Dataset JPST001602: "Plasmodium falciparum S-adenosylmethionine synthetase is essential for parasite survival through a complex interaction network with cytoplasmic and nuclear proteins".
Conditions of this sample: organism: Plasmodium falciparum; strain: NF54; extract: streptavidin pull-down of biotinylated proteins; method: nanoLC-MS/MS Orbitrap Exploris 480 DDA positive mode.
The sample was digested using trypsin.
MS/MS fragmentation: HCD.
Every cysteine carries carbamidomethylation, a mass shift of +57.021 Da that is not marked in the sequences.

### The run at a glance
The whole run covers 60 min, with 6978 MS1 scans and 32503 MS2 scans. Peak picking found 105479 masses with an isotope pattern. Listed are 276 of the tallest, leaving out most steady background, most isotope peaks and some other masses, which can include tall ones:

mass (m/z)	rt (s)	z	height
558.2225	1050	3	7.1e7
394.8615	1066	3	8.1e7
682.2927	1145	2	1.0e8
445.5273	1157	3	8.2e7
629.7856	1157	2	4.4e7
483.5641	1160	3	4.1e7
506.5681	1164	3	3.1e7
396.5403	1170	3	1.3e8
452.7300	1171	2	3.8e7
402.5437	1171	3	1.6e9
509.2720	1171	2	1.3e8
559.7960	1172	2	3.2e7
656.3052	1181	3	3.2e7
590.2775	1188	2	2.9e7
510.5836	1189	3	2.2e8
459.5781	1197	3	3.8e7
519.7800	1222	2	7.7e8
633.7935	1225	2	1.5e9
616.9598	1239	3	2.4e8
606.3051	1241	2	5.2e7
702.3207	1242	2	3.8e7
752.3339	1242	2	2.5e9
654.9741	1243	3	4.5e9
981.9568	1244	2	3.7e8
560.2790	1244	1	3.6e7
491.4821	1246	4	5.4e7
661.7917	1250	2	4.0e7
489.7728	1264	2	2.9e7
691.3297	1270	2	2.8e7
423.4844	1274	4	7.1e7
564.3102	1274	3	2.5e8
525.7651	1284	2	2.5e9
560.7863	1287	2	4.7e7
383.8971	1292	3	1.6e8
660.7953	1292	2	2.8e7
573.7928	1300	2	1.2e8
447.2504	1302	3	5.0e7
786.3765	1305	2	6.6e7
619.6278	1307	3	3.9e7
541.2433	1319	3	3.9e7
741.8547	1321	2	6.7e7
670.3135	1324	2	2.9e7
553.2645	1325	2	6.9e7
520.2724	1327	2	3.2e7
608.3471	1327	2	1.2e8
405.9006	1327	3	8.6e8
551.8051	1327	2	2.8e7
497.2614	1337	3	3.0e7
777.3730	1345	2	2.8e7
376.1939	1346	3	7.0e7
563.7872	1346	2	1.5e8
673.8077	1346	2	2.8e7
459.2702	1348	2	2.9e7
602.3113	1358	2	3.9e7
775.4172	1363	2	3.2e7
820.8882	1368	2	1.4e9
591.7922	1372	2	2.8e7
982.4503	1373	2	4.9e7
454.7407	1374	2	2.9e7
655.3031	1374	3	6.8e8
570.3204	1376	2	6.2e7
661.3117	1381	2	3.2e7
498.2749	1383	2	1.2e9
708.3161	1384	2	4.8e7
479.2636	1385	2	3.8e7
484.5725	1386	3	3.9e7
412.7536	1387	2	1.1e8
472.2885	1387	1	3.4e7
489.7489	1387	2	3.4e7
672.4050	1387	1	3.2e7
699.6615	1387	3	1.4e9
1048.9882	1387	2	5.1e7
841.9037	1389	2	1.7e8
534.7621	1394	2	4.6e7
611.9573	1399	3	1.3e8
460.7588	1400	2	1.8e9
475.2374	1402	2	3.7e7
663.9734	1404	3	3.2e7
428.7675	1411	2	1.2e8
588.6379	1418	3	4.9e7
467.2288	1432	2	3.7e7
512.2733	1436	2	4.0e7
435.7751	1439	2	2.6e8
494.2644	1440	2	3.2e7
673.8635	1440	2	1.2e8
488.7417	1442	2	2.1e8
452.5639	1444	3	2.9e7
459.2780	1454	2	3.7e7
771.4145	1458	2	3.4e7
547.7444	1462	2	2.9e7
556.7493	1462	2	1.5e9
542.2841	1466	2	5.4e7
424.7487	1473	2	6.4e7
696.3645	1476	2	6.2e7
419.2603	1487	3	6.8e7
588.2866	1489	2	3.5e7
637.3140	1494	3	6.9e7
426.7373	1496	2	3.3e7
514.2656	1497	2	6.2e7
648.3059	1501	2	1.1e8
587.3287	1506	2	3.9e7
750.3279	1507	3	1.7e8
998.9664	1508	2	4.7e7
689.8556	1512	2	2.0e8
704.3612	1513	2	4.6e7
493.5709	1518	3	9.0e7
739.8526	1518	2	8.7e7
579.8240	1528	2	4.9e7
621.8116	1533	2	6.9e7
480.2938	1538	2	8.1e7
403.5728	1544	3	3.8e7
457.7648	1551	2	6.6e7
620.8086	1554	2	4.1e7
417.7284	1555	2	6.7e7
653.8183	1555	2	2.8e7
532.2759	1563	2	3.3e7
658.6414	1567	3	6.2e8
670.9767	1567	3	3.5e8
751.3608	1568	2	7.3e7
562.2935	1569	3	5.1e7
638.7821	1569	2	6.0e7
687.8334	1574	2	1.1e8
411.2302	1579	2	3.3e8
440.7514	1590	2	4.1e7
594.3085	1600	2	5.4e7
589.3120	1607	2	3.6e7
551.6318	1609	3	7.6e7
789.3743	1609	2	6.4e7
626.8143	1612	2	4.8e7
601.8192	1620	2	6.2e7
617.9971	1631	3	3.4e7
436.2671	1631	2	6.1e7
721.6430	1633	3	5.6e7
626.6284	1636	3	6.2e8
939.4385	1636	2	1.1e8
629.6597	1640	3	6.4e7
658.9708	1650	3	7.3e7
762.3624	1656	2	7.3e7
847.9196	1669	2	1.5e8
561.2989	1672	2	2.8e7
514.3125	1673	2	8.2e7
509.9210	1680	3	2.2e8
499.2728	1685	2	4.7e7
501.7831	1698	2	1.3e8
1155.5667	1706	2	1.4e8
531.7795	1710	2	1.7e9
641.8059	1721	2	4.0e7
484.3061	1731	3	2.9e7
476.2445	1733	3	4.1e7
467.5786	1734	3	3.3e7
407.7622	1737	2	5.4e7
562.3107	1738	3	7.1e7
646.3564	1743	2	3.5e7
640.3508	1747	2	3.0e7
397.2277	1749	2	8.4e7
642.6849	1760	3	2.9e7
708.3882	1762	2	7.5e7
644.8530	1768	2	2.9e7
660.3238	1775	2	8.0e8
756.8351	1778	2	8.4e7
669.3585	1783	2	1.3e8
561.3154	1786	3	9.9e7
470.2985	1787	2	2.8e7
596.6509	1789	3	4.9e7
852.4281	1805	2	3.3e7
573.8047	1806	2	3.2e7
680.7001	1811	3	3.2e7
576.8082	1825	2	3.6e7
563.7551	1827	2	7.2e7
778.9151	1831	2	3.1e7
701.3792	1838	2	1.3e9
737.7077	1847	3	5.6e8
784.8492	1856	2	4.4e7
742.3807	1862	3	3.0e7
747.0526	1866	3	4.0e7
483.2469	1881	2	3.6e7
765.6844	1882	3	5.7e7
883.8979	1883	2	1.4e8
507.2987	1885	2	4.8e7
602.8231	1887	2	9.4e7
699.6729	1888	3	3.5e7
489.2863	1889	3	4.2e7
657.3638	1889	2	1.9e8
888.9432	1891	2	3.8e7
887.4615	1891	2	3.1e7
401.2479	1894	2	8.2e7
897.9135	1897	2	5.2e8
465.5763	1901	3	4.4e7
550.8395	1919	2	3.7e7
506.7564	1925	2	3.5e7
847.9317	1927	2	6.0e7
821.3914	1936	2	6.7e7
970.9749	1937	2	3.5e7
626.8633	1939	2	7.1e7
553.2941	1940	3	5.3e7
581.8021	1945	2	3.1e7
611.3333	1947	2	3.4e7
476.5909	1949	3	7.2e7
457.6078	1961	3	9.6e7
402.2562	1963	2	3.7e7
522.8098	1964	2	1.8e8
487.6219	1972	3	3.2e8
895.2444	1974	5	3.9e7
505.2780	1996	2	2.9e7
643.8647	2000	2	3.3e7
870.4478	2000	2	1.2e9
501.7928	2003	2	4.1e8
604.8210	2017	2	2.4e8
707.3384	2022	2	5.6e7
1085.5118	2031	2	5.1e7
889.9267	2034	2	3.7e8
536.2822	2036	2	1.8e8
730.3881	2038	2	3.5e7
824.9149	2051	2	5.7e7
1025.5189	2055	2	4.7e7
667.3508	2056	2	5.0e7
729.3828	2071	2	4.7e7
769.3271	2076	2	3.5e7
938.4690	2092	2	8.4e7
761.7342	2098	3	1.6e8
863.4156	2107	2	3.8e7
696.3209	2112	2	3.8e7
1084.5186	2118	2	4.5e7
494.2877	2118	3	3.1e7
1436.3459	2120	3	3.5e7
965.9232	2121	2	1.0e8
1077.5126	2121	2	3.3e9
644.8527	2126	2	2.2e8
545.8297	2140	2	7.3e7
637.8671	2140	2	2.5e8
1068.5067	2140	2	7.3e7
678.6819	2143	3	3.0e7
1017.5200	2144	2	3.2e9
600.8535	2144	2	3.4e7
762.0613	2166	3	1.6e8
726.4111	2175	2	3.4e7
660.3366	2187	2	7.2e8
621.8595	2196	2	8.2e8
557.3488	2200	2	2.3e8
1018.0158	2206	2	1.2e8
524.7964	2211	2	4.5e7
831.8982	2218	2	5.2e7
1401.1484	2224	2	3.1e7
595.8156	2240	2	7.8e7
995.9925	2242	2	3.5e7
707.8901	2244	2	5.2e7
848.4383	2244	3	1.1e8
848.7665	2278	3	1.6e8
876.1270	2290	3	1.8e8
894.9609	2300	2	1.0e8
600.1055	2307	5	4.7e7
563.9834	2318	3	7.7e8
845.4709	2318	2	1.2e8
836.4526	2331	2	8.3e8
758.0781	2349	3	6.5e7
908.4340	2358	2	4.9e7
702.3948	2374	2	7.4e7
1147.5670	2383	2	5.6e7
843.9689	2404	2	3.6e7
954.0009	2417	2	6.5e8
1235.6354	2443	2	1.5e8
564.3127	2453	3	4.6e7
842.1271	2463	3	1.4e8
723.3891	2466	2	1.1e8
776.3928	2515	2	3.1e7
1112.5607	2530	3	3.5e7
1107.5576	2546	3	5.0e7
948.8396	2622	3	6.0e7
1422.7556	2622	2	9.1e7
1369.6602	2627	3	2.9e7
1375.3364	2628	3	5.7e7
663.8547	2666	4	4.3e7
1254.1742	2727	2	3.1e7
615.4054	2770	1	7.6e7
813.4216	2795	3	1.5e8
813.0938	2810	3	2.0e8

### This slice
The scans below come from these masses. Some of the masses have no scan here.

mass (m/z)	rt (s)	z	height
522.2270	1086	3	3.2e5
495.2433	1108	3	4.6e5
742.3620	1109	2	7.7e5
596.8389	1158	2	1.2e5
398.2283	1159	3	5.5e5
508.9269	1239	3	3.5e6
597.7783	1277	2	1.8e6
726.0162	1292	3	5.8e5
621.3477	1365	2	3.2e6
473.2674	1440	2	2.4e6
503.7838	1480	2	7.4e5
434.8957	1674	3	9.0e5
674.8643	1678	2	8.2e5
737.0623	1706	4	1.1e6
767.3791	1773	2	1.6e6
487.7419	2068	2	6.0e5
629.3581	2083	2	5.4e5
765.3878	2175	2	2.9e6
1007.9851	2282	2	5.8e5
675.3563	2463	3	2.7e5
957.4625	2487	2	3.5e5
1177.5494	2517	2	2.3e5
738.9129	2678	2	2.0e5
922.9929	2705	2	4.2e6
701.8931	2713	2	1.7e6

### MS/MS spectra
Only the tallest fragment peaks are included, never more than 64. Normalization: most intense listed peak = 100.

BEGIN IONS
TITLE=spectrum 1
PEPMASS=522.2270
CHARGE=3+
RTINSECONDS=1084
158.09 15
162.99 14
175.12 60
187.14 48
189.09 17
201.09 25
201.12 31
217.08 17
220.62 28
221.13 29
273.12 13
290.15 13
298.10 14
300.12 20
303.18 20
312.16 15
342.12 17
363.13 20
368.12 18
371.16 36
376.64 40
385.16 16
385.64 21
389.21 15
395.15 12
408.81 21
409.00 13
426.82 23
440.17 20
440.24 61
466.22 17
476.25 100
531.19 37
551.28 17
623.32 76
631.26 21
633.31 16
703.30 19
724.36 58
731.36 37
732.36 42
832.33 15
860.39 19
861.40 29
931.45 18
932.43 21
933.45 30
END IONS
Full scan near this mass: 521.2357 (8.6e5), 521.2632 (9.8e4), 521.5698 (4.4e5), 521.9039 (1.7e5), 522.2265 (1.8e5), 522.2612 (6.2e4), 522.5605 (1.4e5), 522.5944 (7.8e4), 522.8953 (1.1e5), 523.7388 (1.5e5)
Assignments: y(1)+ = 175.12 | y(2)+ = 290.15 | y(3)+ = 389.21 | y(4)+ = 476.25 | y(5)+ = 623.32 | y(5)++ = 312.16 | y(6)+ = 724.36 | b(3)+ = 395.15 | b(5)++ = 342.12 | b(6)++ = 385.64 | y(1)-NH3+ = 158.09 | y(2)-NH3+ = 273.12 | b(6)-H2O++ = 376.64
Putative peptide: CPHCQSATFSVDR (99%)

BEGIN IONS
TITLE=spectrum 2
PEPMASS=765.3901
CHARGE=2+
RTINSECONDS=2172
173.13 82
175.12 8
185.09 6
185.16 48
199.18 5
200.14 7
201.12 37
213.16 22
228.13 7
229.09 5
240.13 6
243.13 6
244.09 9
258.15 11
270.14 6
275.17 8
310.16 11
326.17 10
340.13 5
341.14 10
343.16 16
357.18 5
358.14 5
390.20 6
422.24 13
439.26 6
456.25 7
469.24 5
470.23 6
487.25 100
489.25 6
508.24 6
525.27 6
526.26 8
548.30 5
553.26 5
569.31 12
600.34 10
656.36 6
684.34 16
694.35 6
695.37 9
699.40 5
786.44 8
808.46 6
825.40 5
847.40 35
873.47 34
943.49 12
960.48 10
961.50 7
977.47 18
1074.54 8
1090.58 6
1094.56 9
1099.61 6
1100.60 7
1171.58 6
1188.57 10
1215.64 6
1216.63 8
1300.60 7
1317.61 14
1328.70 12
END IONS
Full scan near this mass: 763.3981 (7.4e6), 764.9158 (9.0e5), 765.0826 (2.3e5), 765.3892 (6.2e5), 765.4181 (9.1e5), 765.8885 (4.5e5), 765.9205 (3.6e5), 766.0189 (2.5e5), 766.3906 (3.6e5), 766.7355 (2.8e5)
Assignments: y(2)+ = 275.17 | y(3)+ = 422.24 | y(4)+ = 569.31 | y(5)+ = 684.34 | y(6)+ = 847.40 | y(7)+ = 960.48 | y(8)+ = 1074.54 | y(9)+ = 1188.57 | y(10)+ = 1317.61 | b(2)+ = 213.16 | b(4)+ = 456.25 | y(2)-NH3+ = 258.15 | y(10)-NH3+ = 1300.60 | b(5)-NH3+ = 553.26 | a(2)+ = 185.16 | int(ENN-H2O) = 340.13 | int(LEN) = 357.18 | int(ENN) = 358.14
Putative peptide: VLENNIYDFFQK (99%)

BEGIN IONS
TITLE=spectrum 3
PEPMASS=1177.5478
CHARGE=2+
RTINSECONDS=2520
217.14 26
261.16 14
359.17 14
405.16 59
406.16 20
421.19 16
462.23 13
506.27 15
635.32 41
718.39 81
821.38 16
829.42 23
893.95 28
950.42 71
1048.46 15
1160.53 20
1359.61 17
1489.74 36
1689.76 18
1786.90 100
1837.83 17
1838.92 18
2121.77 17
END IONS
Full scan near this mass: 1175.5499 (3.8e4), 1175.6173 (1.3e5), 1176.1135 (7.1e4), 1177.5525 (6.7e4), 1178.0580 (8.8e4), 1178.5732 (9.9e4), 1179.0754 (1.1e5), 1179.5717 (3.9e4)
Assignments: y(2)+ = 261.16 | y(6)+ = 718.39 | y(14)+ = 1689.76 | b(3)+ = 405.16 | y(7)-NH3+ = 829.42 | a(2)+ = 217.14 | int(PFN) = 359.17 | int(CIF) = 421.19
Putative peptide: MICIFDDYSSYIQPFNVNK (60%)

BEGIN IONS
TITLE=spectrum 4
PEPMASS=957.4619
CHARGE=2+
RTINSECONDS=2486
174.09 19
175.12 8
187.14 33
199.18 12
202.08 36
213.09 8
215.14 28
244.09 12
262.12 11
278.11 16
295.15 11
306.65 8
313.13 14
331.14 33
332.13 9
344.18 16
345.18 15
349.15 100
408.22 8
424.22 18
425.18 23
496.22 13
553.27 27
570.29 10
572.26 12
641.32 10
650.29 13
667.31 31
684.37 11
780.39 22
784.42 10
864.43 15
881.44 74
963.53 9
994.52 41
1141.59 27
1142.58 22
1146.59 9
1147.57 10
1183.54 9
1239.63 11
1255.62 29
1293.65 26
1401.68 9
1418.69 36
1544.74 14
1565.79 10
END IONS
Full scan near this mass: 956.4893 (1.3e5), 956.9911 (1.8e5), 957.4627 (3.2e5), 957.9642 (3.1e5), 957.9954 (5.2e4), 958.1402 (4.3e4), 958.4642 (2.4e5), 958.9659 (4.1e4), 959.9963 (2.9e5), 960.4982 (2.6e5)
Assignments: y(3)+ = 424.22 | y(4)+ = 553.27 | y(5)+ = 667.31 | y(6)+ = 780.39 | y(7)+ = 881.44 | y(8)+ = 994.52 | y(9)+ = 1141.59 | y(10)+ = 1255.62 | y(11)+ = 1418.69 | y(12)+ = 1565.79 | b(2)+ = 202.08 | b(3)+ = 349.15 | b(4)+ = 496.22 | y(5)-NH3+ = 650.29 | y(11)-NH3+ = 1401.68 | b(3)-H2O+ = 331.14 | b(3)-NH3+ = 332.13 | a(2)+ = 174.09 | int(IT-CO) = 187.14 | int(IT) = 215.14 | int(NE) = 244.09 | int(NF) = 262.12 | int(YN) = 278.11 | int(FF) = 295.15 | int(FYN) = 425.18
Putative peptide: NSFFYNFITLNENYK (99%)

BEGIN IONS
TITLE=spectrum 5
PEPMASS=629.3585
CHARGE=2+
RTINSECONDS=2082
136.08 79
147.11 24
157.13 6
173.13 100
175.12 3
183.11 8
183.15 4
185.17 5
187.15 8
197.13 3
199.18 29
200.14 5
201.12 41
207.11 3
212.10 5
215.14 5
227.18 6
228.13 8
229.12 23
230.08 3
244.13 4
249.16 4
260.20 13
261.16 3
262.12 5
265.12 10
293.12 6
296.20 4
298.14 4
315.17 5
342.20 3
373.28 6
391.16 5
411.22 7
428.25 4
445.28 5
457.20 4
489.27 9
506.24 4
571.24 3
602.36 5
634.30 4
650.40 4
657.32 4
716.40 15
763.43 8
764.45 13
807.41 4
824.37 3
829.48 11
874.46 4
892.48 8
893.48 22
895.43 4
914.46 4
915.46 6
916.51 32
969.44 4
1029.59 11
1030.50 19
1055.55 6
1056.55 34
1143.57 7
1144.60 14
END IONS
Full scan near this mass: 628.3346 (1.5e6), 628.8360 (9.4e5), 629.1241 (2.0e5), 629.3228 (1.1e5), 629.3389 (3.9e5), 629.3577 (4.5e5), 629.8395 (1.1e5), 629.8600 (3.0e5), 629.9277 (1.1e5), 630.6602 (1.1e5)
Assignments: y(1)+ = 147.11 | y(2)+ = 260.20 | y(4)+ = 489.27 | y(5)+ = 602.36 | y(6)+ = 716.40 | y(7)+ = 829.48 | y(8)+ = 916.51 | y(9)+ = 1029.59 | y(10)+ = 1144.60 | b(2)+ = 229.12 | b(3)+ = 342.20 | b(4)-H2O+ = 411.22 | a(2)+ = 201.12 | int(SIN) = 315.17 | int(ISIN) = 428.25
Putative peptide: IDISININDIK (99%)
Another precursor seems to contribute: SLYENFELLK (2+, m/z 628.33): y(3)+ = 373.28 | y(6)+ = 763.43 | y(7)+ = 892.48 | y(8)+ = 1055.55

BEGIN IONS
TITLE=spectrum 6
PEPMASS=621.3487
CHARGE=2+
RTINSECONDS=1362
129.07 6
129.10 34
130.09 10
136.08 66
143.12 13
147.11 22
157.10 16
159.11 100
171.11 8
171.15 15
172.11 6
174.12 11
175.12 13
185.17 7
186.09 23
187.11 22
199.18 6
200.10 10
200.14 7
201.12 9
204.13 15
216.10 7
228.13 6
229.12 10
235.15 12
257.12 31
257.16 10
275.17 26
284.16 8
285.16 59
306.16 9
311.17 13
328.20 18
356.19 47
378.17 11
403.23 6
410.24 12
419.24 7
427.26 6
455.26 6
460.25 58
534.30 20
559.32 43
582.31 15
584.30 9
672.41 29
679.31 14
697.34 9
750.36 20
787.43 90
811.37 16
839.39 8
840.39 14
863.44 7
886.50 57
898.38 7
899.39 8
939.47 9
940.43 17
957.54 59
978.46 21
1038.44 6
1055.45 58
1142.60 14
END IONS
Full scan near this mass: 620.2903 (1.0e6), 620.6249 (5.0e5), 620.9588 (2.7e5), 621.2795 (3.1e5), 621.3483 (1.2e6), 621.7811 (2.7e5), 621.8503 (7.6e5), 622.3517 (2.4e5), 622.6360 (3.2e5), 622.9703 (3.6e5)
Assignments: y(1)+ = 147.11 | y(2)+ = 204.13 | y(3)+ = 275.17 | y(4)+ = 403.23 | y(5)+ = 460.25 | y(6)+ = 559.32 | y(7)+ = 672.41 | y(8)+ = 787.43 | y(9)+ = 886.50 | y(10)+ = 957.54 | b(2)+ = 157.10 | b(3)+ = 285.16 | b(4)+ = 356.19 | b(5)+ = 455.26 | y(1)-NH3+ = 130.09 | y(2)-NH3+ = 187.11 | y(11)-H2O++ = 534.30 | a(2)+ = 129.10 | a(3)+ = 257.16 | a(4)+ = 328.20 | int(AG) = 129.07 | int(AV-CO) = 143.12 | int(AV) = 171.11 | int(QA-CO) = 172.11 | int(GQ) = 186.09 | int(QA) = 200.10 | int(DI-CO) = 201.12 | int(DI) = 229.12 | int(GQA) = 257.12
Putative peptide: VGQAVDIVGQAGK (99%)

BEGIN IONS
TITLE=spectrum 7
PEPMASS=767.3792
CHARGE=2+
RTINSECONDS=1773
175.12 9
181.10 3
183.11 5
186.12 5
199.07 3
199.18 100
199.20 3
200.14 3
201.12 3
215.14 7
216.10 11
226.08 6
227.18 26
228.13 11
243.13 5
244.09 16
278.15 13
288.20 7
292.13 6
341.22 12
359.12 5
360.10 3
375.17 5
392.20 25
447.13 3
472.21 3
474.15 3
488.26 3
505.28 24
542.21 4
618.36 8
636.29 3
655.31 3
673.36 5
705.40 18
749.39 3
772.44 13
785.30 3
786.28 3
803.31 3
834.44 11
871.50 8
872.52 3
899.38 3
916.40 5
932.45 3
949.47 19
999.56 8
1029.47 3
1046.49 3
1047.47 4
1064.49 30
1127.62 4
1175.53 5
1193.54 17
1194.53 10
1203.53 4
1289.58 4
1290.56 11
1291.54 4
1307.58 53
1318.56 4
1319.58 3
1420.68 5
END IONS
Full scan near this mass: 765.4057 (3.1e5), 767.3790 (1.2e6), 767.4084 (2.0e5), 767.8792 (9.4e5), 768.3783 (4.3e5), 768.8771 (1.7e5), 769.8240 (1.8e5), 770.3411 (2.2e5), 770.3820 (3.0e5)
Assignments: y(2)+ = 278.15 | y(3)+ = 392.20 | y(4)+ = 505.28 | y(5)+ = 618.36 | y(6)+ = 705.40 | y(7)+ = 834.44 | y(8)+ = 949.47 | y(9)+ = 1064.49 | y(10)+ = 1193.54 | y(11)+ = 1307.58 | y(12)+ = 1420.68 | b(2)+ = 227.18 | b(3)+ = 341.22 | b(8)+ = 916.40 | b(9)+ = 1029.47 | y(3)-NH3+ = 375.17 | y(8)-NH3+ = 932.45 | y(9)-H2O+ = 1046.49 | y(9)-NH3+ = 1047.47 | y(10)-H2O+ = 1175.53 | y(11)-H2O+ = 1289.58 | y(11)-NH3+ = 1290.56 | a(2)+ = 199.18 | int(SL-H2O) = 183.11 | int(IN-CO) = 200.14 | int(SL) = 201.12 | int(NE-CO) = 216.10 | int(NE-H2O) = 226.08 | int(IN) = 228.13 | int(NE) = 244.09 | int(NED) = 359.12 | int(EDD) = 360.10 | int(DDES) = 447.13 | int(INED) = 472.21 | int(NEDD) = 474.15
Putative peptide: IINEDDESLLNMK (99%)

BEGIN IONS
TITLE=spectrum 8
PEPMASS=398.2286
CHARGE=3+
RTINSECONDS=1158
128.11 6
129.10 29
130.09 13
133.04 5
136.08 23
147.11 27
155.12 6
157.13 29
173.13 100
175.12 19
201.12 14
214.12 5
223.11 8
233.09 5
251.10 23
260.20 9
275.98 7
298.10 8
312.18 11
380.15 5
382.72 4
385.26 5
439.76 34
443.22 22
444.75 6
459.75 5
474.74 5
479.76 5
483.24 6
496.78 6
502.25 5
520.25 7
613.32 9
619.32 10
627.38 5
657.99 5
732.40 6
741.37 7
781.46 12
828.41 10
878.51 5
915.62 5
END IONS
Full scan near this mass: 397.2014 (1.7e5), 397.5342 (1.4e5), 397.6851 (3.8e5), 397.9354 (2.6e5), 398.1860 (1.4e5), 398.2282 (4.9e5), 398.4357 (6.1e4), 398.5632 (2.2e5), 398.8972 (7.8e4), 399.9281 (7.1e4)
Assignments: y(1)+ = 147.11 | y(2)+ = 260.20 | y(7)+ = 781.46 | y(8)+ = 878.51 | y(8)++ = 439.76 | y(9)++ = 496.78 | b(2)+ = 201.12 | y(1)-H2O+ = 129.10 | y(1)-NH3+ = 130.09 | y(7)-NH3++ = 382.72 | a(2)+ = 173.13 | int(VN) = 214.12 | int(PGEHV) = 520.25 | int(PGEHVV) = 619.32
Putative peptide: TVNPGEHVVIK (90%)

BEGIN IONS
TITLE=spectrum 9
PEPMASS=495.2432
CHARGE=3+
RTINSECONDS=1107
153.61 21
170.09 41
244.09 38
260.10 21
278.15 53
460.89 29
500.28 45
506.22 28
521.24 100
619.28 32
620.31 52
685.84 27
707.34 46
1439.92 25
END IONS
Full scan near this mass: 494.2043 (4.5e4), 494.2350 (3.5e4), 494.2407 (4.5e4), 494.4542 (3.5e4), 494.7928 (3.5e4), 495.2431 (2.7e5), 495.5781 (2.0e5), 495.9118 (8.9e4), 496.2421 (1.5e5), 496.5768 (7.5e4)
Assignments: y(2)+ = 278.15 | y(4)+ = 521.24 | y(5)+ = 620.31 | y(6)+ = 707.34 | b(4)+ = 500.28 | int(NE) = 244.09
Putative peptide: KIEEYNSVNEMK (90%)

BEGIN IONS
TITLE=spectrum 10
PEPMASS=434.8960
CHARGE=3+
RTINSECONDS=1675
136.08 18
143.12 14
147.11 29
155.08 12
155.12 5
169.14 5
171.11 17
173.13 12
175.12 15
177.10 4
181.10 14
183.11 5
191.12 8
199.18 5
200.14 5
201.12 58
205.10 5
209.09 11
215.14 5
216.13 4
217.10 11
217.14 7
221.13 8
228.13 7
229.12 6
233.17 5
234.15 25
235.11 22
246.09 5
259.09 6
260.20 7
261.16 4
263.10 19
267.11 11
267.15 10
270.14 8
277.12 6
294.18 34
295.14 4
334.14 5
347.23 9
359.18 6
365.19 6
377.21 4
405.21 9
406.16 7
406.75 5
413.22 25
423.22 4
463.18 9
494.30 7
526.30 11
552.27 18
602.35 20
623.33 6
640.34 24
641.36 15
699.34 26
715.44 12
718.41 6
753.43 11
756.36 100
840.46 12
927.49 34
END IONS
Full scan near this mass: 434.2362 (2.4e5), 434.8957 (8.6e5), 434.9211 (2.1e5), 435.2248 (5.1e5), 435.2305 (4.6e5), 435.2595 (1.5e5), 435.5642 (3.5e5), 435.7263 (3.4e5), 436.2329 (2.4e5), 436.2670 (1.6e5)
Assignments: y(1)+ = 147.11 | y(3)+ = 413.22 | y(4)+ = 526.30 | y(5)+ = 640.34 | y(6)+ = 753.43 | y(6)++ = 377.21 | y(7)+ = 840.46 | y(8)+ = 927.49 | b(2)+ = 263.10 | a(2)+ = 235.11 | int(NIH) = 365.19
Putative peptide: FDISSINIHEK (99%)

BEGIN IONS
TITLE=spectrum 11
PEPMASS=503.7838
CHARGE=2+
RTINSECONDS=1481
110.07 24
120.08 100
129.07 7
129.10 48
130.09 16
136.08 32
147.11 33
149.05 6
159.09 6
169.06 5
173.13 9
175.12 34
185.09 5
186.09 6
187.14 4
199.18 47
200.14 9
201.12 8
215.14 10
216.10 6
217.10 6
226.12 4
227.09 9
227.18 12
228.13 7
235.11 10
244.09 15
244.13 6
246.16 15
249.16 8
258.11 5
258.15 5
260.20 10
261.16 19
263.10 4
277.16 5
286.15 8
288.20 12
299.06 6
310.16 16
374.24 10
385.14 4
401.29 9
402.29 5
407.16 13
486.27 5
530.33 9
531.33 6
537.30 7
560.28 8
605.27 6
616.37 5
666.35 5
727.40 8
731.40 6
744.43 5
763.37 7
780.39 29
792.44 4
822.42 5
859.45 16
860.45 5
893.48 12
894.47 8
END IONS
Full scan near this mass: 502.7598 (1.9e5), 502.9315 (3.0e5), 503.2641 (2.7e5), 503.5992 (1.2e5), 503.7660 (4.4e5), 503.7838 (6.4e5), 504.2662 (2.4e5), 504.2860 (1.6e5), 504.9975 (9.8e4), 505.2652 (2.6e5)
Assignments: y(1)+ = 147.11 | y(2)+ = 261.16 | y(3)+ = 374.24 | y(4)+ = 537.30 | y(5)+ = 666.35 | y(6)+ = 780.39 | y(7)+ = 893.48 | b(2)+ = 227.18 | b(7)+ = 860.45 | y(1)-H2O+ = 129.10 | y(1)-NH3+ = 130.09 | y(2)-NH3+ = 244.13 | y(6)-NH3+ = 763.37 | a(2)+ = 199.18 | int(NEY) = 407.16 | immonium Y = 136.08
Putative peptide: LLNEYLNK (99%)

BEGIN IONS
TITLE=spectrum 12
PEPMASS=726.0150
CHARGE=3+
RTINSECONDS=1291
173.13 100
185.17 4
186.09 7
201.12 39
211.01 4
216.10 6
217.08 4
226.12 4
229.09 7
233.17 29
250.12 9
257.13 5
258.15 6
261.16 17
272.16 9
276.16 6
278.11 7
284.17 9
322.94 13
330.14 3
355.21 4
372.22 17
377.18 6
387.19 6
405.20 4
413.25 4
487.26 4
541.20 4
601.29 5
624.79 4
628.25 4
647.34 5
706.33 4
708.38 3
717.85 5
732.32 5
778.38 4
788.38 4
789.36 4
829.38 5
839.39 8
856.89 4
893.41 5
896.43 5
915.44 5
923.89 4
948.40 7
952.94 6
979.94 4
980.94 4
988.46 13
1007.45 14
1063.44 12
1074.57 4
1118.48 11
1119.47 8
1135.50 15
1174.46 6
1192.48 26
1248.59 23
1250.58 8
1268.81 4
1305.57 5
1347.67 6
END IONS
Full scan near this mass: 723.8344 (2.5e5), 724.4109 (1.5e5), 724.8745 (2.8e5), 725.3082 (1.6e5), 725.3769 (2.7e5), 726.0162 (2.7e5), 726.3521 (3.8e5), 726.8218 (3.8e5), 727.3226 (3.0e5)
Assignments: y(2)+ = 276.16 | y(3)+ = 405.20 | y(5)+ = 647.34 | y(6)+ = 778.38 | y(7)+ = 893.41 | y(8)+ = 1007.45 | y(9)+ = 1135.50 | y(10)+ = 1248.59 | y(10)++ = 624.79 | y(11)+ = 1347.67 | y(13)++ = 788.38 | y(16)++ = 952.94 | y(17)++ = 988.46 | b(2)+ = 201.12 | b(3)+ = 272.16 | b(6)+ = 601.29 | b(8)+ = 829.38 | y(2)-H2O+ = 258.15 | y(3)-H2O+ = 387.19 | y(9)-NH3+ = 1118.48 | y(17)-NH3++ = 979.94 | a(2)+ = 173.13 | int(AN) = 186.09 | int(NT) = 216.10 | int(NN) = 229.09 | int(NNT) = 330.14
Putative peptide: SLANNTNNVIQNDMNKEEK (99%)
Another precursor seems to contribute: FLEDSEMNDPQK (2+, m/z 726.82): b(2)+ = 261.16 | y(3)+ = 372.22 | y(9)+ = 1063.44 | y(10)+ = 1192.48 | y(11)+ = 1305.57

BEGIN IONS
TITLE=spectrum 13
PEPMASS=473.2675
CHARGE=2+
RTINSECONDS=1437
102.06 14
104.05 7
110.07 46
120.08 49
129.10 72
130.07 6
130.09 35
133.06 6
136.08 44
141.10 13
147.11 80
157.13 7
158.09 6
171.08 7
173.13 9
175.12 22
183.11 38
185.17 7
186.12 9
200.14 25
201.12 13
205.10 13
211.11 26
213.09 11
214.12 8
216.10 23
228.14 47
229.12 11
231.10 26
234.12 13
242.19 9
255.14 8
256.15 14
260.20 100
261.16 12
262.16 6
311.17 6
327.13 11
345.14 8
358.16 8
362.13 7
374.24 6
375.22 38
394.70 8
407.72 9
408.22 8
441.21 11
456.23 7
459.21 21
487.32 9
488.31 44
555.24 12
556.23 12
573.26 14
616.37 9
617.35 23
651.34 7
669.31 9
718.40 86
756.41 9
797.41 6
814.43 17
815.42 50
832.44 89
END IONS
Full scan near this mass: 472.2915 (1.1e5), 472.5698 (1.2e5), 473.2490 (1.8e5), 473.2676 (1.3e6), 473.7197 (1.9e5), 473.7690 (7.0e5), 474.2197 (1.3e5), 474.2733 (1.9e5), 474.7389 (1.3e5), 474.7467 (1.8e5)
Assignments: y(1)+ = 147.11 | y(2)+ = 260.20 | y(3)+ = 375.22 | y(4)+ = 488.31 | y(5)+ = 617.35 | y(6)+ = 718.40 | y(7)+ = 832.44 | b(2)+ = 228.14 | y(1)-H2O+ = 129.10 | y(1)-NH3+ = 130.09 | y(2)-H2O+ = 242.19 | y(7)-H2O+ = 814.43 | y(7)-NH3+ = 815.42 | y(7)-H2O++ = 407.72 | y(7)-NH3++ = 408.22 | b(2)-NH3+ = 211.11 | b(3)-H2O+ = 311.17 | b(6)-NH3+ = 669.31 | a(2)+ = 200.14 | int(ID-CO) = 201.12 | int(TE-H2O) = 213.09 | int(NT) = 216.10 | int(ID) = 229.12 | int(TE) = 231.10 | int(NTE-H2O) = 327.13 | int(NTE) = 345.14 | int(EID) = 358.16 | immonium E = 102.06
Putative peptide: INTEIDLK (99%)

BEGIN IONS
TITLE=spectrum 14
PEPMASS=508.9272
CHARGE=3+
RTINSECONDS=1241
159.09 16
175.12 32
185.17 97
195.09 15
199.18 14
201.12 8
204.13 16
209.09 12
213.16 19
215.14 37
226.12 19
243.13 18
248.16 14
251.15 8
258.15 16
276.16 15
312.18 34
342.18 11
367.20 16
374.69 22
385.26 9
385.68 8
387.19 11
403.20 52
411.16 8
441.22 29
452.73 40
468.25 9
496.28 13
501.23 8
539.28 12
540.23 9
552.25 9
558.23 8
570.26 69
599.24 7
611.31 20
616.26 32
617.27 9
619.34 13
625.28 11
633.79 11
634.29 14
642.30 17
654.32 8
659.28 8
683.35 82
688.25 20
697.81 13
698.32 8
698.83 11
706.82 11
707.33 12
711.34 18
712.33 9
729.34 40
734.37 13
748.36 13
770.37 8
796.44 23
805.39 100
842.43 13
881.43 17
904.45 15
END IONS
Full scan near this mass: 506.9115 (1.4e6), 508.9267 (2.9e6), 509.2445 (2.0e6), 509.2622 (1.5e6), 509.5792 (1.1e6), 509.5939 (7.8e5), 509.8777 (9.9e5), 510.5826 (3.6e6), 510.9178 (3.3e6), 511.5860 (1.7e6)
Assignments: y(1)+ = 175.12 | y(2)+ = 312.18 | y(3)+ = 441.22 | y(4)+ = 570.26 | y(5)+ = 683.35 | y(5)++ = 342.18 | y(6)+ = 796.44 | b(4)+ = 501.23 | b(5)+ = 616.26 | b(6)+ = 729.34 | b(7)+ = 842.43 | y(4)-H2O+ = 552.25 | b(2)-NH3+ = 226.12 | b(5)-NH3+ = 599.24 | b(6)-H2O+ = 711.34 | int(KEE) = 387.19
Putative peptide: NKEEDILLEEHR (99%)

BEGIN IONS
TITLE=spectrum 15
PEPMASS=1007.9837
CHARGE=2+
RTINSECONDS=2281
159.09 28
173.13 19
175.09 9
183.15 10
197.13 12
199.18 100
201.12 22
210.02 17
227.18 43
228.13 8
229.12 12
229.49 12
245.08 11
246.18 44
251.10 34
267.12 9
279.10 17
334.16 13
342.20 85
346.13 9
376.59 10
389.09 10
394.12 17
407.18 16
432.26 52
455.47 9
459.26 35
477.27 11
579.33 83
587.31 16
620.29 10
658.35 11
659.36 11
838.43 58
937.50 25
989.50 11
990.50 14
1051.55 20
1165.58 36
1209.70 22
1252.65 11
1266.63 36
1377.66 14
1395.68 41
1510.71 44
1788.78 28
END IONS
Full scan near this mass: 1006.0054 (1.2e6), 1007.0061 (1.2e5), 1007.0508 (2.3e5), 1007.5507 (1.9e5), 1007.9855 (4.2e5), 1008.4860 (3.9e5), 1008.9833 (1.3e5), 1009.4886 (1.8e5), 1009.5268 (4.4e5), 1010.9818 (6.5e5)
Assignments: y(2)+ = 246.18 | y(3)+ = 432.26 | y(4)+ = 579.33 | y(6)+ = 838.43 | y(7)+ = 937.50 | y(8)+ = 1051.55 | y(9)+ = 1165.58 | y(10)+ = 1266.63 | y(11)+ = 1395.68 | y(12)+ = 1510.71 | y(14)+ = 1788.78 | b(2)+ = 227.18 | b(3)+ = 342.20 | b(5)+ = 620.29 | y(11)-H2O+ = 1377.66 | a(2)+ = 199.18 | int(LD-CO) = 201.12 | int(LD) = 229.12 | int(DE) = 245.08 | int(DY-CO) = 251.10 | int(DY) = 279.10 | int(FW) = 334.16 | int(DYD) = 394.12 | int(CVF) = 407.18 | immonium W = 159.09
Putative peptide: LLDYDETNNVCVFWVK (99%)

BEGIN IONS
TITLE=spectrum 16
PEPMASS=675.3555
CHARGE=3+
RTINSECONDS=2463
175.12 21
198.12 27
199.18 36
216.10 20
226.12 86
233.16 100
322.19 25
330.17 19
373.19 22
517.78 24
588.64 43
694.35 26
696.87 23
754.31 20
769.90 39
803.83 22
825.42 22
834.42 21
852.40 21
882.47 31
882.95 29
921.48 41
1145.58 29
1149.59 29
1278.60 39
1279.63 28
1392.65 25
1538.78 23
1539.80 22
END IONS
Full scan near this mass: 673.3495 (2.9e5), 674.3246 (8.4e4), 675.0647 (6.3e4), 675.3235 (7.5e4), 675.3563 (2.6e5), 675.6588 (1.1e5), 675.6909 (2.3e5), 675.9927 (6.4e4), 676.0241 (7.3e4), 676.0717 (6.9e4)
Assignments: y(1)+ = 175.12 | y(2)+ = 322.19 | y(3)++ = 226.12 | y(5)+ = 694.35 | y(7)+ = 921.48 | y(8)++ = 517.78 | y(9)+ = 1149.59 | y(12)+ = 1538.78 | y(12)++ = 769.90 | y(14)+++ = 588.64 | a(2)+ = 233.16 | int(PQF) = 373.19
Putative peptide: FIPQFIEDLNLKDEFR (99%)

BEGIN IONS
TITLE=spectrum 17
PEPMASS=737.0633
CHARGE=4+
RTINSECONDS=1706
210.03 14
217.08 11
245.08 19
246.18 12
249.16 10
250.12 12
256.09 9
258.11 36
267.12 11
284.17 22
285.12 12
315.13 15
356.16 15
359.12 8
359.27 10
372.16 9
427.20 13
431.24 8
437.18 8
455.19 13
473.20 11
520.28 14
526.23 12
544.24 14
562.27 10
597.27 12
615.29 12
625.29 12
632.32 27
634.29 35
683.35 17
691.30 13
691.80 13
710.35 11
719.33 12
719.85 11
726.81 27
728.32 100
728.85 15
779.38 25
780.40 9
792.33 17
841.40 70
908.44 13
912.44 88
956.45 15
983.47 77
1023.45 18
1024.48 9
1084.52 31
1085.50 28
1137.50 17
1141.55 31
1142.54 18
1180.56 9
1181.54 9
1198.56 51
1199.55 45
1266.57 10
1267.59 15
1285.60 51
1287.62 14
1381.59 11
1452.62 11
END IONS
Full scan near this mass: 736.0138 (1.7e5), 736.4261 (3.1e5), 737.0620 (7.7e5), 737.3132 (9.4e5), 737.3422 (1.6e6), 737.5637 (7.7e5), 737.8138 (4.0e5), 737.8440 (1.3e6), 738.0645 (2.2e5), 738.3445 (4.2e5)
Assignments: y(2)+ = 284.17 | y(3)+ = 431.24 | y(5)+ = 632.32 | y(6)+ = 779.38 | y(7)+ = 908.44 | y(8)+ = 1023.45 | y(9)+ = 1137.50 | y(10)+ = 1266.57 | y(11)+ = 1381.59 | y(11)++ = 691.30 | y(12)+ = 1452.62 | y(12)++ = 726.81 | y(13)++ = 792.33 | b(4)+ = 520.28 | b(5)+ = 683.35 | b(7)+ = 841.40 | b(8)+ = 956.45 | b(9)+ = 1085.50 | b(10)+ = 1199.55 | y(5)-NH3+ = 615.29 | b(10)-H2O+ = 1181.54 | int(DEN) = 359.12 | y(11)++ isotope = 691.80
Putative peptide: KYDLYGTDENYMADENDEFSNFHK (99%)

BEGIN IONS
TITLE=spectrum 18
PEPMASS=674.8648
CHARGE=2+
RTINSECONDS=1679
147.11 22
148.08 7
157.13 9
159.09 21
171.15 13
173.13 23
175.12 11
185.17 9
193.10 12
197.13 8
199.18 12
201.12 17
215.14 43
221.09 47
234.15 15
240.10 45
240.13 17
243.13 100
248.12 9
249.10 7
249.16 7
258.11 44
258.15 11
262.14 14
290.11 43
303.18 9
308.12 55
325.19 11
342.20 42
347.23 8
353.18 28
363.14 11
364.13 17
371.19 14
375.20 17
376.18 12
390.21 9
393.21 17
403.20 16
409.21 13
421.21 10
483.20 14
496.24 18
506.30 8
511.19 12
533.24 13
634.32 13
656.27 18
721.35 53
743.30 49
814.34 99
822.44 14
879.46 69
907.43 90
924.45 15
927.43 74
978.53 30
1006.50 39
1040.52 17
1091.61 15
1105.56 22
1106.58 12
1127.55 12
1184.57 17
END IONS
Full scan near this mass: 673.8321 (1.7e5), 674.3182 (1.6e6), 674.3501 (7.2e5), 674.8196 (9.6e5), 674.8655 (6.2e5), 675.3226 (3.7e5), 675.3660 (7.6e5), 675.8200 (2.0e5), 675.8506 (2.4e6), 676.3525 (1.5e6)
Assignments: y(1)+ = 147.11 | y(2)+ = 234.15 | y(3)+ = 347.23 | y(8)+ = 822.44 | y(9)+ = 879.46 | y(10)+ = 978.53 | y(11)+ = 1091.61 | b(2)+ = 258.11 | b(2)-H2O+ = 240.10 | b(3)-H2O+ = 353.18
Putative peptide: EQLVGGSSMLISK (99%)
Another precursor seems to contribute: YGSLLASCSFDK (2+, m/z 674.32): b(2)+ = 221.09 | y(2)+ = 262.14 | b(3)+ = 308.12 | y(3)+ = 409.21 | b(4)+ = 421.21 | y(4)+ = 496.24 | y(5)+ = 656.27 | y(6)+ = 743.30 | y(7)+ = 814.34 | y(8)+ = 927.43 | y(10)+ = 1127.55 | y(11)+ = 1184.57

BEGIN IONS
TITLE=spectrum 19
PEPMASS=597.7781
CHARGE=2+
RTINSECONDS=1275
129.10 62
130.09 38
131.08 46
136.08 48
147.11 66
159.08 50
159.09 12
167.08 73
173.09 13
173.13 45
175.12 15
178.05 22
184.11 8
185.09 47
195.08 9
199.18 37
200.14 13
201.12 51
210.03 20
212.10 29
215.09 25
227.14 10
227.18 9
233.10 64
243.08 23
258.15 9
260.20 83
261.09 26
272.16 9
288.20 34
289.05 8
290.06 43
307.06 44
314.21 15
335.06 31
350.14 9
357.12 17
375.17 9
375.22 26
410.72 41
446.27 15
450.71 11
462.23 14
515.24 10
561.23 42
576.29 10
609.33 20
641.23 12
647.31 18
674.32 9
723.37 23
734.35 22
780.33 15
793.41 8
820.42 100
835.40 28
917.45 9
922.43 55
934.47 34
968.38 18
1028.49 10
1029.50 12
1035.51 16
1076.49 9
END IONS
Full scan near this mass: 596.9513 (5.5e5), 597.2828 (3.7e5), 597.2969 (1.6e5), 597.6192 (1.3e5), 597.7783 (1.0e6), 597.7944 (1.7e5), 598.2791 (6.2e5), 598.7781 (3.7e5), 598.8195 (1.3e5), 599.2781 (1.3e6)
Assignments: y(1)+ = 147.11 | y(2)+ = 260.20 | y(4)+ = 446.27 | y(5)+ = 609.33 | y(6)+ = 723.37 | y(7)+ = 820.42 | y(7)++ = 410.72 | y(8)+ = 934.47 | b(2)+ = 261.09 | y(1)-H2O+ = 129.10 | y(1)-NH3+ = 130.09 | y(8)-NH3+ = 917.45 | b(2)-H2O+ = 243.08 | b(3)-H2O+ = 357.12 | a(2)+ = 233.10 | int(YAD) = 350.14 | int(PNY) = 375.17 | int(PNYAD) = 561.23 | int(PNYADI) = 674.32 | immonium Y = 136.08
Putative peptide: EMNPNYADIK (99%)

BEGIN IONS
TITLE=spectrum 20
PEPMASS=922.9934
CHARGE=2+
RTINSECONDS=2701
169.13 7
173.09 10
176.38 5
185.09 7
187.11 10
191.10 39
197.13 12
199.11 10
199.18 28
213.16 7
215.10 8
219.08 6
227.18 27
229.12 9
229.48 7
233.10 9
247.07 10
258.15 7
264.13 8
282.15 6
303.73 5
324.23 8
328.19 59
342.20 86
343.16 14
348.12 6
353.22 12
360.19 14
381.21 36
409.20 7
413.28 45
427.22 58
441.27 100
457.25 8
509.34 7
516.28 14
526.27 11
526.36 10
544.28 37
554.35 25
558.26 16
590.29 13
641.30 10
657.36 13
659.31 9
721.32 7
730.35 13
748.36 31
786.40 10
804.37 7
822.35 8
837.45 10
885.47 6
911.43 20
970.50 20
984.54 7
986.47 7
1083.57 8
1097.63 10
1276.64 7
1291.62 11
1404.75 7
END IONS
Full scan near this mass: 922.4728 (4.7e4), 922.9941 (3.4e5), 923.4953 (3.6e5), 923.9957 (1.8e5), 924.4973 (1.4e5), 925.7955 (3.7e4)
Assignments: y(2)+ = 191.10 | y(7)+ = 748.36 | y(8)+ = 911.43 | y(12)+ = 1291.62 | b(2)+ = 227.18 | b(3)+ = 342.20 | b(4)+ = 441.27 | b(5)+ = 554.35 | b(10)+ = 1097.63 | y(2)-H2O+ = 173.09 | y(7)-H2O+ = 730.35 | a(2)+ = 199.18 | a(4)+ = 413.28 | a(5)+ = 526.36 | int(PSP-H2O) = 264.13 | int(PSP) = 282.15 | int(IDV) = 328.19 | int(DMT) = 348.12 | int(PVY) = 360.19 | int(PSPV) = 381.21 | int(PTID) = 427.22 | int(PVYP) = 457.25 | int(PSPVY) = 544.28 | int(PTIDM) = 558.26
Putative peptide: IIDVLPSPVYPTIDMTA (90%)

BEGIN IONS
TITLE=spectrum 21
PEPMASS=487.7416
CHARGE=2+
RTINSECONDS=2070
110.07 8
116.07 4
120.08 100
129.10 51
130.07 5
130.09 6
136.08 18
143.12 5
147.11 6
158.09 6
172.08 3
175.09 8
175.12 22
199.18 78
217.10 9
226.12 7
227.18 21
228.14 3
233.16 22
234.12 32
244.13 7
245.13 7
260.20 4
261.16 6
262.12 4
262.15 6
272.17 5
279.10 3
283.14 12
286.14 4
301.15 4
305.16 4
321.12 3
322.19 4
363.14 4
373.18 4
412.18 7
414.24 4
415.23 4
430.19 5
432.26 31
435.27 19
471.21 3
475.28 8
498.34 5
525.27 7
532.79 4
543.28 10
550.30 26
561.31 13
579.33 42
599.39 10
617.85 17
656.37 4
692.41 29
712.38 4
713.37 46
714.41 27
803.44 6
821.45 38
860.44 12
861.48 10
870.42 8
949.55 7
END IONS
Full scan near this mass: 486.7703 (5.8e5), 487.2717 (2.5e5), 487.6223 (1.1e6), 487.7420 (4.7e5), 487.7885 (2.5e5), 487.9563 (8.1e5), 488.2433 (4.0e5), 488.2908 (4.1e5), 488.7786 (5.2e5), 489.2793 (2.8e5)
Assignments: y(1)+ = 175.12 | y(2)+ = 322.19 | y(3)+ = 435.27 | y(4)+ = 550.30 | y(5)+ = 713.37 | y(6)+ = 860.44 | b(2)+ = 262.12 | y(1)-NH3+ = 158.09 | y(2)-NH3+ = 305.16 | a(2)+ = 234.12 | immonium F = 120.08 | immonium Y = 136.08
Putative peptide: NFYDIFR (99%)
Another precursor seems to contribute: LIIGDKEIFGISR (3+, m/z 487.62): b(2)+ = 227.18 | y(2)+ = 262.15 | y(4)+ = 432.26 | y(5)+ = 579.33 | y(6)+ = 692.41 | y(7)+ = 821.45 | y(8)+ = 949.55

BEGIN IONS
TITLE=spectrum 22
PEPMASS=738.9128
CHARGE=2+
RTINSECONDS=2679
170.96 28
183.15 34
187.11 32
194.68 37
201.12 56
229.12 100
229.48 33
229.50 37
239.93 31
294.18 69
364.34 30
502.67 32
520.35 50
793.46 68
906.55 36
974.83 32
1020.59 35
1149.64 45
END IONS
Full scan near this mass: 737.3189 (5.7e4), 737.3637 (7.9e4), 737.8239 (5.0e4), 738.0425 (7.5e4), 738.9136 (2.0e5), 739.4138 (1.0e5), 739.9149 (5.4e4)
Assignments: y(2)+ = 294.18 | y(4)+ = 520.35 | y(6)+ = 793.46 | y(7)+ = 906.55 | y(8)+ = 1020.59 | y(9)+ = 1149.64 | b(2)+ = 229.12 | a(2)+ = 201.12
Putative peptide: LDVENICILLFK (99%)

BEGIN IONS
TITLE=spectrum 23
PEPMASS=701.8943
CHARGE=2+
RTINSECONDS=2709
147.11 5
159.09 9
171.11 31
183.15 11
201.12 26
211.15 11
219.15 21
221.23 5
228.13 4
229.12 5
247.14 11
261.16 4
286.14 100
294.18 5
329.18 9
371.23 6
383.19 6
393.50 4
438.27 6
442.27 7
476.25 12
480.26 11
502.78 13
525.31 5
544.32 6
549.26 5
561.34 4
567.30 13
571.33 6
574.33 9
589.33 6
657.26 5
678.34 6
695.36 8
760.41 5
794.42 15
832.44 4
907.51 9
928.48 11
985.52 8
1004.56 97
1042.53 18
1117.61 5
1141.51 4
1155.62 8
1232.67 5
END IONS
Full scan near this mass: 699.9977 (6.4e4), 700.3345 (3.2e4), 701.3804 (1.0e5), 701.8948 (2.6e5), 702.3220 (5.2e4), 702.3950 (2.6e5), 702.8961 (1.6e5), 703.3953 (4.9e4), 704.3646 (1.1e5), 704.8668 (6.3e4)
Assignments: y(1)+ = 147.11 | y(2)+ = 294.18 | y(3)+ = 480.26 | y(4)+ = 567.30 | y(5)+ = 695.36 | y(6)+ = 794.42 | y(7)+ = 907.51 | y(8)+ = 1004.56 | y(8)++ = 502.78 | y(10)+ = 1232.67 | b(2)+ = 171.11 | b(3)+ = 286.14 | int(IP-CO) = 183.15 | int(ID-CO) = 201.12 | int(IP) = 211.15 | int(VQ) = 228.13 | int(ID) = 229.12 | int(PLVQ) = 438.27 | immonium W = 159.09
Putative peptide: GIDIPLVQSWFK (99%)
Another precursor seems to contribute: FVLGGPAADAGLTGR (2+, m/z 701.38): b(2)+ = 247.14 | b(6)+ = 571.33 | y(10)+ = 928.48 | y(12)+ = 1042.53 | y(13)+ = 1155.62

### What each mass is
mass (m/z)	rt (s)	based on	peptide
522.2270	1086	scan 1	CPHCQSATFSVDR
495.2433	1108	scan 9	KIEEYNSVNEMK
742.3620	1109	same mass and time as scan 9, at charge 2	KIEEYNSVNEMK
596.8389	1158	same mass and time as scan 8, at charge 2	TVNPGEHVVIK
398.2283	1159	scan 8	TVNPGEHVVIK
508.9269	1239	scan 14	NKEEDILLEEHR
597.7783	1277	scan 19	EMNPNYADIK
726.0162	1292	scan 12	SLANNTNNVIQNDMNKEEK
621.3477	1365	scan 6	VGQAVDIVGQAGK
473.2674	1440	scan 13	INTEIDLK
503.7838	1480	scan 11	LLNEYLNK
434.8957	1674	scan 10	FDISSINIHEK
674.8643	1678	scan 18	EQLVGGSSMLISK
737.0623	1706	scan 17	KYDLYGTDENYMADENDEFSNFHK
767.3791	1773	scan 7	IINEDDESLLNMK
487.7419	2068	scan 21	NFYDIFR
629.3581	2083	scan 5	IDISININDIK
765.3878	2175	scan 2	VLENNIYDFFQK
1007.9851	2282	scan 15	LLDYDETNNVCVFWVK
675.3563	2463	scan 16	FIPQFIEDLNLKDEFR
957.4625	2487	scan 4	NSFFYNFITLNENYK
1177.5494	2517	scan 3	MICIFDDYSSYIQPFNVNK (uncertain)
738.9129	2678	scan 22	LDVENICILLFK
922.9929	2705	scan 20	IIDVLPSPVYPTIDMTA
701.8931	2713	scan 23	GIDIPLVQSWFK